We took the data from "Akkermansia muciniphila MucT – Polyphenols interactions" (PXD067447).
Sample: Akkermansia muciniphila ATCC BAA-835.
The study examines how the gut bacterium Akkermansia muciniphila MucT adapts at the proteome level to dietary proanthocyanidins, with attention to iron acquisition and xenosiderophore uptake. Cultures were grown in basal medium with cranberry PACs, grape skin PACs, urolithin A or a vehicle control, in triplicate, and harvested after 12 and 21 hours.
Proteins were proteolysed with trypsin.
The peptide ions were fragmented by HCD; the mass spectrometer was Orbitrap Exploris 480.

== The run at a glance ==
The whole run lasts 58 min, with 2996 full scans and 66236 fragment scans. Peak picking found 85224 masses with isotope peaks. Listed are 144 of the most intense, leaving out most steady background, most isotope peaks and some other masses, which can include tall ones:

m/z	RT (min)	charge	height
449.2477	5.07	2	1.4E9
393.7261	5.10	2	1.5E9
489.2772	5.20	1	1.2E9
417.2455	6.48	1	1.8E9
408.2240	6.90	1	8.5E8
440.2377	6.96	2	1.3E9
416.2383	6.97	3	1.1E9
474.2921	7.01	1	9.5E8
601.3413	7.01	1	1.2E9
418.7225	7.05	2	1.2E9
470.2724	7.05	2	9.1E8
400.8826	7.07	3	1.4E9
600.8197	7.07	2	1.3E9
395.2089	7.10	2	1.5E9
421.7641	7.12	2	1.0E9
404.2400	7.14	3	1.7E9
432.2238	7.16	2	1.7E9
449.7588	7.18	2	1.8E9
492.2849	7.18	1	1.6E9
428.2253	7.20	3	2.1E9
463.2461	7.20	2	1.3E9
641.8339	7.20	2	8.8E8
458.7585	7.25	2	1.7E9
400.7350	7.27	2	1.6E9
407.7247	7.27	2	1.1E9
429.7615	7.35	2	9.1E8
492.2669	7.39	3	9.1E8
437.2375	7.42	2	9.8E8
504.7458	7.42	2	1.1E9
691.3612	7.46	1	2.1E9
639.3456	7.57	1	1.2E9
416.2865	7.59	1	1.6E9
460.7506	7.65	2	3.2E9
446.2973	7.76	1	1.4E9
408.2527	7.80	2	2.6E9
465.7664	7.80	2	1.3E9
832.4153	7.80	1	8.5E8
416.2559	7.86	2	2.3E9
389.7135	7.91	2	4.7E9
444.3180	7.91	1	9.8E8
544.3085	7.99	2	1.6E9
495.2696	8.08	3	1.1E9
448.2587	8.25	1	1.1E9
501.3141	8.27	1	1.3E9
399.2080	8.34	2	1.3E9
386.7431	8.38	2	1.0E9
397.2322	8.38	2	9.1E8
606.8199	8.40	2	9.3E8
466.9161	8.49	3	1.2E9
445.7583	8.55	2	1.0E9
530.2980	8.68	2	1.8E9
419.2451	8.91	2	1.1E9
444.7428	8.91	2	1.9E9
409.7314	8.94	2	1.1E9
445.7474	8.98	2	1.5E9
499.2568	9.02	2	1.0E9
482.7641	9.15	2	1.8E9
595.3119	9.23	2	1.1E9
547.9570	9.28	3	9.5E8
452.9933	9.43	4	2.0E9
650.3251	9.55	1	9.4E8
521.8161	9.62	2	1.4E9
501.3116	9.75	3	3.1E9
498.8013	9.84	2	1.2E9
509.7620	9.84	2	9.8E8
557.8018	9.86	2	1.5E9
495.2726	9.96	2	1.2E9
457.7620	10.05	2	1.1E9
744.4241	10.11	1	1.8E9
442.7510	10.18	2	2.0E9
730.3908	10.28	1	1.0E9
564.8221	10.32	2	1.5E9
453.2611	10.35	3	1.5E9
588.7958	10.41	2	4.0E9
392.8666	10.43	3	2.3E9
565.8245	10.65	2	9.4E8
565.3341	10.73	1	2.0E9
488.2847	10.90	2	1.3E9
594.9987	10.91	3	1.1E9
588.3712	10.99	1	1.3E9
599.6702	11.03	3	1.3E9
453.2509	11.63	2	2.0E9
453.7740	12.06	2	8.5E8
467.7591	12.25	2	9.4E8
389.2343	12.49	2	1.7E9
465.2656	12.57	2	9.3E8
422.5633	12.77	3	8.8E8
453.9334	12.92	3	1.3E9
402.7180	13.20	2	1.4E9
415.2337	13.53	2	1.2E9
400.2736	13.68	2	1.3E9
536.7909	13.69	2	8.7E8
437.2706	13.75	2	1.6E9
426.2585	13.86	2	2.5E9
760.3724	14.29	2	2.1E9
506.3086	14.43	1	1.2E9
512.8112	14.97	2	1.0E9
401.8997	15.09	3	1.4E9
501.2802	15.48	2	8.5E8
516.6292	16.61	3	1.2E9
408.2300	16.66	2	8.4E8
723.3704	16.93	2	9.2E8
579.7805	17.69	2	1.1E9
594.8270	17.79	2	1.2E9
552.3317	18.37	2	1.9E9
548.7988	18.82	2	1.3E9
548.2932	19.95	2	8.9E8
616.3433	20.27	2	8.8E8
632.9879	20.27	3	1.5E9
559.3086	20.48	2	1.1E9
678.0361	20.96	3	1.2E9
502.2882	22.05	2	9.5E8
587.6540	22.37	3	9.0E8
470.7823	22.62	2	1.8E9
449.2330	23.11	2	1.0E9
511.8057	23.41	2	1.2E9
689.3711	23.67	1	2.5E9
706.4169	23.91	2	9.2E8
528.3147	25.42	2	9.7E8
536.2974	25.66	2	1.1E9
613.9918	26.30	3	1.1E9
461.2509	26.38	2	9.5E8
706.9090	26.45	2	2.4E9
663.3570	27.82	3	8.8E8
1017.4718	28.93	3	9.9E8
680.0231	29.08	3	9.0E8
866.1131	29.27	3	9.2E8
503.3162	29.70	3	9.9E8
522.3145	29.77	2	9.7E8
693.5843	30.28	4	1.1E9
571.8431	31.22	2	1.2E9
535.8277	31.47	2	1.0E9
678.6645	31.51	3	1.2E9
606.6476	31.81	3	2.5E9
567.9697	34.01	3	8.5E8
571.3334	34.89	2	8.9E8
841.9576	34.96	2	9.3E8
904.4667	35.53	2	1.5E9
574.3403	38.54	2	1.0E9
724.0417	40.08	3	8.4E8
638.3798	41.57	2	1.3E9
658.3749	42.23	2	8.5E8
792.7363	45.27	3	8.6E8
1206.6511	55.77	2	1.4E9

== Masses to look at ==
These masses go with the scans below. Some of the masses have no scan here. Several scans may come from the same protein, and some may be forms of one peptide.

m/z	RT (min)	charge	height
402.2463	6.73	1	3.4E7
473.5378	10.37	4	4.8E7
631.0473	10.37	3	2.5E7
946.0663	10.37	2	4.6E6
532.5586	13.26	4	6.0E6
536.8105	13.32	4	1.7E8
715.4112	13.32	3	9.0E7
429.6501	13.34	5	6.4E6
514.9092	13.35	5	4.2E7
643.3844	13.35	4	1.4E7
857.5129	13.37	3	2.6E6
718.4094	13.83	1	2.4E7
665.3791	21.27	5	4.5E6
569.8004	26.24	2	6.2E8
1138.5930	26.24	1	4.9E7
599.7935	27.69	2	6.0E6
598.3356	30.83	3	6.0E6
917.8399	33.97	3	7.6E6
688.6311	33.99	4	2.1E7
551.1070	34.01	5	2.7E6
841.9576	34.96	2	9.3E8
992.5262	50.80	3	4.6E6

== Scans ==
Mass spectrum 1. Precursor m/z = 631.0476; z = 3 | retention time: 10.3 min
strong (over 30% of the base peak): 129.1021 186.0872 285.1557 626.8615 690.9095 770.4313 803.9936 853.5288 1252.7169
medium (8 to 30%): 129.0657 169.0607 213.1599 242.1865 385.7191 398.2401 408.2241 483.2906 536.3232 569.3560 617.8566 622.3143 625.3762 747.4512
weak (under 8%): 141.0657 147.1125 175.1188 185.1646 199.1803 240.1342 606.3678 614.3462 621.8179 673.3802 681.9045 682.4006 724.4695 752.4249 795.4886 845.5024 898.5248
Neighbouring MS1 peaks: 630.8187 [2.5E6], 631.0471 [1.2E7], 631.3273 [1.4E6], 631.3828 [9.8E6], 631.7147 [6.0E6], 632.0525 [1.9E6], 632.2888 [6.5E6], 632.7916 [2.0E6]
Proposed sequence: GQVIIKPGTVKPHKNFK [99%]
Peak identities: 129.10 -> y1-18, 147.11 -> y1, 169.06 -> b2-17, 185.16 -> int(VI-28), 186.09 -> b2, 213.16 -> int(VI), 242.19 -> int(IK), 285.16 -> b3, 385.72 -> y6^2+, 398.24 -> b4, 408.22 -> y3, 483.29 -> int(PGTVK), 536.32 -> y4, 569.36 -> y15^3+, 617.86 -> y11-18^2+, 625.38 -> prec-17^3+, 626.86 -> y11^2+, 673.38 -> y5, 681.90 -> y12-18^2+, 682.40 -> y12-17^2+, 690.91 -> y12^2+, 747.45 -> y13^2+, 770.43 -> y6, 803.99 -> y14^2+, 853.53 -> y15^2+, 898.52 -> y7, 1252.72 -> y11

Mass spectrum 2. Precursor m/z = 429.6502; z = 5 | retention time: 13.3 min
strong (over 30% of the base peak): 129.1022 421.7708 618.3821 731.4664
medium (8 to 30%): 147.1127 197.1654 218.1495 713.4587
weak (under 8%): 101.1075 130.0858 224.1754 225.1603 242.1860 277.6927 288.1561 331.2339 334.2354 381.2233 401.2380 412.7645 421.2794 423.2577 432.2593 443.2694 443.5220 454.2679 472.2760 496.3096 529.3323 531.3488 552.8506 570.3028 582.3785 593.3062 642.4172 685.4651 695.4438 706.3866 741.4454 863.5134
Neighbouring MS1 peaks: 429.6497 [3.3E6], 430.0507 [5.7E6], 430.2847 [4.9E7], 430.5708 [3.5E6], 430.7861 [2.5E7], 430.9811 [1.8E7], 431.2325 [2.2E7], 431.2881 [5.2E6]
Proposed sequence: EDIERGQVIIKPGTVKPHK [90%]
Peak identities: 101.11 -> imm. K, 129.10 -> y1-18, 130.09 -> y1-17, 147.11 -> y1, 381.22 -> y3, 423.26 -> y8-18^2+, 432.26 -> y8^2+, 496.31 -> y9^2+, 552.85 -> y10^2+, 863.51 -> y8
Probably co-isolated: KISSILAK, charge 2, m/z 430.28; its peaks: 218.15 -> y2, 242.19 -> b2, 331.23 -> y3, 529.33 -> b5, 531.35 -> y5, 618.38 -> y6, 642.42 -> b6, 713.46 -> b7, 731.47 -> y7

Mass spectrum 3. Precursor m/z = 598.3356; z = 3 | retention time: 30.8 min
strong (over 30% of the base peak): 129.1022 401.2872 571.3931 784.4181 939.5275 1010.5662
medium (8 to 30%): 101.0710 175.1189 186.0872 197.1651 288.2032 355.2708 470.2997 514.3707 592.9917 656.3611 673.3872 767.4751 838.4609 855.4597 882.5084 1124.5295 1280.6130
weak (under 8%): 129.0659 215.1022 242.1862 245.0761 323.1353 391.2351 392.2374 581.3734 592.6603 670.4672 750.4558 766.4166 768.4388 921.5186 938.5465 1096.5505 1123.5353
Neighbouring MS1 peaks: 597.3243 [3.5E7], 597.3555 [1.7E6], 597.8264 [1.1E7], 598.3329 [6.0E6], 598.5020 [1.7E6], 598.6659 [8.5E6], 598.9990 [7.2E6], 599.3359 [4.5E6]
Proposed sequence: KLLDEGQAGD(-18.01)NVGLLLR [85%]
Peak identities: 101.07 -> imm. Q, 129.07 -> int(AG), 175.12 -> y1, 186.09 -> int(GQ), 242.19 -> b2, 245.08 -> int(DE), 288.20 -> y2, 355.27 -> b3, 401.29 -> y3, 470.30 -> b4, 514.37 -> y4, 571.39 -> y5, 592.66 -> prec-17^3+, 592.99 -> prec-17^3+ 13C, 656.36 -> b6, 670.47 -> y6, 766.42 -> b7-18, 767.48 -> y7-17, 784.42 -> b7, 855.46 -> b8, 921.52 -> y9-17, 938.55 -> y9, 1123.54 -> b11

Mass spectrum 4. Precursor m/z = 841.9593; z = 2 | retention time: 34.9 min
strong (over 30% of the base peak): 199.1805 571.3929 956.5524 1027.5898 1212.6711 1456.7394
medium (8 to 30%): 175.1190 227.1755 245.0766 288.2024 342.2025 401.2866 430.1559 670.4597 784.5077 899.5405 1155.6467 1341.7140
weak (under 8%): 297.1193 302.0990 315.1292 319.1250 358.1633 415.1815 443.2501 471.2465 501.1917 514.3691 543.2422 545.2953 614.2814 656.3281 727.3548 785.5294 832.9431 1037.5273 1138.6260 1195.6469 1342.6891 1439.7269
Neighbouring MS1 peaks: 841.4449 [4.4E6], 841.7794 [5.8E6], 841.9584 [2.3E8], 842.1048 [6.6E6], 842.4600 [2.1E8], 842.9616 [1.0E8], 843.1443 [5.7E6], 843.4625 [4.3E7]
Against scan 3, this peptide measures about 110.08 Da lighter. Recurring here: that scan's y1, y2, y3, y4, y5 and y6.
Proposed sequence: LLDEGQAGDNVGLLLR [99%]
Peak identities: 175.12 -> y1, 199.18 -> a2, 227.18 -> b2, 245.08 -> int(DE), 288.20 -> y2, 297.12 -> int(EGQ-18), 302.10 -> int(DEG), 315.13 -> int(EGQ), 342.20 -> b3, 358.16 -> int(LDE), 401.29 -> y3, 415.18 -> int(LDEG), 430.16 -> int(DEGQ), 443.25 -> a4, 471.25 -> b4, 514.37 -> y4, 571.39 -> y5, 656.33 -> b6, 670.46 -> y6, 727.35 -> b7, 784.51 -> y7, 899.54 -> y8, 956.55 -> y9, 1027.59 -> y10, 1138.63 -> y11-17, 1155.65 -> y11, 1195.65 -> y12-17, 1212.67 -> y12, 1341.71 -> y13, 1439.73 -> y14-17, 1456.74 -> y14

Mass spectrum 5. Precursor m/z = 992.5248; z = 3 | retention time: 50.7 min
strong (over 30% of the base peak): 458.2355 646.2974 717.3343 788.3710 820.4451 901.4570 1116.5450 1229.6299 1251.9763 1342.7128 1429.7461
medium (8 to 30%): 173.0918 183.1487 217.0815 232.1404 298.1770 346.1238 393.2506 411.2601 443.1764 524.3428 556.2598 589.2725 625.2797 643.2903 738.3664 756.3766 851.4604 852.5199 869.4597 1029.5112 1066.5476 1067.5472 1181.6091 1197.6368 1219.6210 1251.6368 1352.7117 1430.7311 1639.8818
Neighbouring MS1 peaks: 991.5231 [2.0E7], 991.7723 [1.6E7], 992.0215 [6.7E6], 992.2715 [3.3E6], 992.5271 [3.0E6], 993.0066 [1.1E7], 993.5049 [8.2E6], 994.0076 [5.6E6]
Proposed sequence: unassigned

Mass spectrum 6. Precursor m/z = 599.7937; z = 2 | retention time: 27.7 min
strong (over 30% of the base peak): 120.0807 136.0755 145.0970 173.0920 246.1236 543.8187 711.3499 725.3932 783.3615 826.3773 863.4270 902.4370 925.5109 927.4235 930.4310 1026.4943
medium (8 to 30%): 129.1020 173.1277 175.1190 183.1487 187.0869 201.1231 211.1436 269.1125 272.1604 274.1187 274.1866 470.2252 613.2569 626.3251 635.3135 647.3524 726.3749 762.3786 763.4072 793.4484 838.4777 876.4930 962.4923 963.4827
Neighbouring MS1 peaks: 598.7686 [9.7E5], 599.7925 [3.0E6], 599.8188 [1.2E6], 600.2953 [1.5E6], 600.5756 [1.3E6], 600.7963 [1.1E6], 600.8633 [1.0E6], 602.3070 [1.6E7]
Proposed sequence: TAVTDIEM(+15.99)FR [99%]
Peak identities: 120.08 -> imm. F, 145.10 -> a2, 173.09 -> b2, 175.12 -> y1, 272.16 -> b3, 470.23 -> b5-18, 647.35 -> y5-64, 711.35 -> y5, 762.38 -> y6-64, 826.38 -> y6, 863.43 -> y7-64, 927.42 -> y7, 962.49 -> y8-64, 1026.49 -> y8
Probably co-isolated: SWSIVRPPAGE, charge 2, m/z 599.82; its peaks: 274.12 -> b2, 626.33 -> y6, 725.39 -> y7, 838.48 -> y8, 925.51 -> y9

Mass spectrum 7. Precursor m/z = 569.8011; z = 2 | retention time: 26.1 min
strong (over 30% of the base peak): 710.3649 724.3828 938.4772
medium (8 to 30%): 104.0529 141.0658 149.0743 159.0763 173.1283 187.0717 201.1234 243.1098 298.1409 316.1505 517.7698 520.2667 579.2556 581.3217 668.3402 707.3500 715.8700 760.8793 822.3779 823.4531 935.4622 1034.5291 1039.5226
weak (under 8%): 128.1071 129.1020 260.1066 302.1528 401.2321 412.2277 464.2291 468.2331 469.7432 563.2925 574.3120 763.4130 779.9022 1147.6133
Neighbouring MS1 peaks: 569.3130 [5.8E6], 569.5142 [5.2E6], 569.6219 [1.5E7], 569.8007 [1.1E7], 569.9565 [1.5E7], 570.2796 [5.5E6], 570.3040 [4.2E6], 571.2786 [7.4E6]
Proposed sequence: VTDIEMFRK [99%]
Peak identities: 104.05 -> imm. M, 129.10 -> y1-18, 173.13 -> a2, 201.12 -> b2, 298.14 -> b3-18, 316.15 -> b3, 412.23 -> y6^2+, 469.74 -> y7^2+, 520.27 -> y8^2+, 581.32 -> y4, 710.36 -> y5, 823.45 -> y6, 938.48 -> y7, 1039.52 -> y8

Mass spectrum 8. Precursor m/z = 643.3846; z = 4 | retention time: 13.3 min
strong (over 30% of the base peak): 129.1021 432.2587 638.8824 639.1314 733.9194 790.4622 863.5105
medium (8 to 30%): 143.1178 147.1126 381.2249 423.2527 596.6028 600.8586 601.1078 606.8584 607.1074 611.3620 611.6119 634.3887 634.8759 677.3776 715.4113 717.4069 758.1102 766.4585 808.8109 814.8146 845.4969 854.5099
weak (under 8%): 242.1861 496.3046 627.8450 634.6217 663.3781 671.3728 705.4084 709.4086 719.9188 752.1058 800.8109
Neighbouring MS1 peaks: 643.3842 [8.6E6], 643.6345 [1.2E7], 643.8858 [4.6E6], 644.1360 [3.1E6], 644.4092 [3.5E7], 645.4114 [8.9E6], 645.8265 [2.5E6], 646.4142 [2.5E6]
Compared with scan 2, the neutral mass is about 426.29 Da heavier. Recurring here: that scan's y1, y3, y8, y8^2+ and y9^2+.
Proposed sequence: GLKKEDIERGQVIIKPGTVKPHK [99%]
Peak identities: 129.10 -> y1-18, 143.12 -> a2, 147.11 -> y1, 242.19 -> int(LK), 381.22 -> y3, 423.25 -> y8-18^2+, 432.26 -> y8^2+, 496.30 -> y9^2+, 600.86 -> y21^4+, 601.11 -> y21^4+ 13C, 627.85 -> b11^2+, 638.88 -> prec-18^4+, 639.13 -> prec-17^4+, 671.37 -> b6, 677.38 -> b12^2+, 715.41 -> y19^3+, 733.92 -> b13^2+, 758.11 -> y20^3+, 766.46 -> y7, 790.46 -> b14^2+, 800.81 -> y21^3+, 808.81 -> b22^3+, 845.50 -> y8-18, 854.51 -> b15^2+, 863.51 -> y8

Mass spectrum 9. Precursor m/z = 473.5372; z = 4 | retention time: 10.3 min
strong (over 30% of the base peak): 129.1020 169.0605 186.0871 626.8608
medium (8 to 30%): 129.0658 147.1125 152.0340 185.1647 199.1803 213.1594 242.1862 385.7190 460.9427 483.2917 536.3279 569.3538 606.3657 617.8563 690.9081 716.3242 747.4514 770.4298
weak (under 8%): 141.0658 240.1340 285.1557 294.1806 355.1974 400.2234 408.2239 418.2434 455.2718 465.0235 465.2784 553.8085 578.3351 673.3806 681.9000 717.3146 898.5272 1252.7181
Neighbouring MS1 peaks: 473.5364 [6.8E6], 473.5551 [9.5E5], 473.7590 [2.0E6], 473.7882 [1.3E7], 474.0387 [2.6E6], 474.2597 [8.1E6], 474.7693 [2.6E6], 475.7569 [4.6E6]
Same neutral mass as scan 1, at another charge and at about the same time. Shared peaks include scan 1's y6, y6^2+, y7, y11, y11^2+, y12^2+, y13^2+ and y15^3+.
Proposed sequence: GQVIIKPGTVKPHKNFK [99%]
Peak identities: 129.10 -> y1-18, 147.11 -> y1, 169.06 -> b2-17, 185.16 -> int(VI-28), 186.09 -> b2, 213.16 -> int(VI), 242.19 -> int(IK), 285.16 -> b3, 294.18 -> y2, 355.20 -> int(PGTV), 385.72 -> y6^2+, 408.22 -> y3, 418.24 -> y11^3+, 460.94 -> y12^3+, 483.29 -> int(PGTVK), 569.35 -> y15^3+, 578.34 -> y10^2+, 617.86 -> y11-18^2+, 626.86 -> y11^2+, 673.38 -> y5, 681.90 -> y12-18^2+, 690.91 -> y12^2+, 747.45 -> y13^2+, 770.43 -> y6, 898.53 -> y7, 1252.72 -> y11

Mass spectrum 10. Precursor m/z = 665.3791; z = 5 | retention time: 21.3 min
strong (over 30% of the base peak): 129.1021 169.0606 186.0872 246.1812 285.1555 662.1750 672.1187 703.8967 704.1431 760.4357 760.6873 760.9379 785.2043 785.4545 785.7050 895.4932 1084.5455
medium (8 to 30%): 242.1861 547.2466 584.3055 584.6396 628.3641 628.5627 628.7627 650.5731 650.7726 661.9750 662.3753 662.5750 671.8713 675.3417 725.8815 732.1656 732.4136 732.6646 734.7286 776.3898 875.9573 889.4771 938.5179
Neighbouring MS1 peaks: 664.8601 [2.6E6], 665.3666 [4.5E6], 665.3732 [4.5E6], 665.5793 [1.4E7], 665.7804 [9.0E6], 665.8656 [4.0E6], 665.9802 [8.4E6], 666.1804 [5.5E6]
Relative to scan 9, this peptide measures about 1431.74 Da heavier. The peaks in common include that scan's b2 and b3. Shifted by that mass, divided by the ion's charge: that scan's y11^3+ to 895.49 (y24^3+ here).
Proposed sequence: GQVIIKPGTVKPHKNFKAEVYVLTKEEGGR [90%]
Peak identities: 169.06 -> b2-17, 186.09 -> b2, 285.16 -> b3, 547.25 -> y5, 628.36 -> y28^5+, 628.56 -> y28^5+ 13C, 628.76 -> y28^5+ 13C2, 661.98 -> prec-17^5+, 662.18 -> prec-17^5+ 13C, 662.38 -> prec-17^5+ 13C2, 662.58 -> prec-17^5+ 13C3, 675.34 -> y6, 725.88 -> y13^2+, 734.73 -> y19^3+, 776.39 -> y7, 889.48 -> y8, 895.49 -> y24^3+

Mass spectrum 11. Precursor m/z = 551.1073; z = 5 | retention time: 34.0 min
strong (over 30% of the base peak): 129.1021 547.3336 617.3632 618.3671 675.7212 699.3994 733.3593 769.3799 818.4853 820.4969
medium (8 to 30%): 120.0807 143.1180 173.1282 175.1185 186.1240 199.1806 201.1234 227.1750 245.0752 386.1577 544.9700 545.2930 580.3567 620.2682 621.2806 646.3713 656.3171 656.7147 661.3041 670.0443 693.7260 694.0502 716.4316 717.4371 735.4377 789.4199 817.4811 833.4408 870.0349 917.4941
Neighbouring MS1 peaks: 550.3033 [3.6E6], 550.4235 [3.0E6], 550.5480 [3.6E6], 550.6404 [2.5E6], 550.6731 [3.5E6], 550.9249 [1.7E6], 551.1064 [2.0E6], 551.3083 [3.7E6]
Against scan 4, the neutral mass is about 1068.60 Da heavier. Recurring here: that scan's b2, b6 and y1.
Proposed sequence: LLDEGQAGDNVGLLLRGLKKEDIER [99%]
Peak identities: 175.12 -> y1, 199.18 -> a2, 227.18 -> b2, 245.08 -> int(DE), 547.33 -> y14^3+, 580.36 -> y15^3+, 618.37 -> y16^3+, 656.32 -> b6, 656.71 -> y17^3+, 661.30 -> y5, 675.72 -> y18^3+, 699.40 -> y19^3+, 735.44 -> y12^2+, 789.42 -> y6, 820.50 -> y14^2+, 870.03 -> y15^2+, 917.49 -> y7

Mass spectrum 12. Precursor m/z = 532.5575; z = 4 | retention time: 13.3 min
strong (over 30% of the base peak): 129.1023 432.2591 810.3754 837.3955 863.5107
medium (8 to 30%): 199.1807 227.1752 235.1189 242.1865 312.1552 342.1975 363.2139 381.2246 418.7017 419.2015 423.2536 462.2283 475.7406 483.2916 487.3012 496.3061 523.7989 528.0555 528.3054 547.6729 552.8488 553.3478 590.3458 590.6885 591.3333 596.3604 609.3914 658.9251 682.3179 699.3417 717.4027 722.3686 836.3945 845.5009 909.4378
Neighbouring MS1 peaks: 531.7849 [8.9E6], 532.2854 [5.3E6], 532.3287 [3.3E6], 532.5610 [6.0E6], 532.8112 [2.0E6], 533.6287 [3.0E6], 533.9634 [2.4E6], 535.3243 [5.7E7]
Proposed sequence: EDIERGQ(-17.03)VIIKPGTVKPHK [35%]
Peak identities: 129.10 -> y1-18, 363.21 -> y3-18, 381.22 -> y3, 423.25 -> y8-18^2+, 432.26 -> y8^2+, 483.29 -> int(PGTVK), 487.30 -> y9-18^2+, 496.31 -> y9^2+, 528.06 -> prec-18^4+, 528.31 -> prec-18^4+ 13C, 547.67 -> y15^3+, 552.85 -> y10^2+, 553.35 -> y10^2+ 13C, 590.69 -> y16^3+, 609.39 -> y11^2+, 658.93 -> y12^2+, 682.32 -> b6-18, 845.50 -> y8-18, 863.51 -> y8

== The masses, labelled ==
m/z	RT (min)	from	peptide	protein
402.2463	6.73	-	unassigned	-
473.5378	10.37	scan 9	GQVIIKPGTVKPHKNFK	tuf
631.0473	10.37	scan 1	GQVIIKPGTVKPHKNFK	tuf
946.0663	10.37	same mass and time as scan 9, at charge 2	GQVIIKPGTVKPHKNFK	tuf
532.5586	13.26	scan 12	EDIERGQ(-17.03)VIIKPGTVKPHK (only a guess)	tuf, if the peptide is right
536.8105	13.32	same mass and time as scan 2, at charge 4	EDIERGQVIIKPGTVKPHK	tuf
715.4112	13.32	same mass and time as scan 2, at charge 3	EDIERGQVIIKPGTVKPHK	tuf
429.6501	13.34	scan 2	EDIERGQVIIKPGTVKPHK	tuf
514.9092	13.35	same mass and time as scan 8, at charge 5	GLKKEDIERGQVIIKPGTVKPHK	tuf
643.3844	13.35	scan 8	GLKKEDIERGQVIIKPGTVKPHK	tuf
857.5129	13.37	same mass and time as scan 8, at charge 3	GLKKEDIERGQVIIKPGTVKPHK	tuf
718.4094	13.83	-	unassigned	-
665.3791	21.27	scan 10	GQVIIKPGTVKPHKNFKAEVYVLTKEEGGR	tuf
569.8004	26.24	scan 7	VTDIEMFRK	tuf
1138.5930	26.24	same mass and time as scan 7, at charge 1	VTDIEMFRK	tuf
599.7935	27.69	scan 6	TAVTDIEM(+15.99)FR	tuf
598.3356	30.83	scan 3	KLLDEGQAGD(-18.01)NVGLLLR	tuf
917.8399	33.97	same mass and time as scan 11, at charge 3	LLDEGQAGDNVGLLLRGLKKEDIER	tuf
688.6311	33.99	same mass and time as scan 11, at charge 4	LLDEGQAGDNVGLLLRGLKKEDIER	tuf
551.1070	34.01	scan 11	LLDEGQAGDNVGLLLRGLKKEDIER	tuf
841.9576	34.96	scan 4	LLDEGQAGDNVGLLLR	tuf
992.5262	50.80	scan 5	unassigned	-

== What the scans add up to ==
- Scans 1, 2, 3, 4, 6, 7, 8, 9, 10 and 11: 9 peptides of Elongation factor Tu (tuf, B2UQY9). These scans cover residues 254-319 of its 394 residues. Scan 12 may belong here too.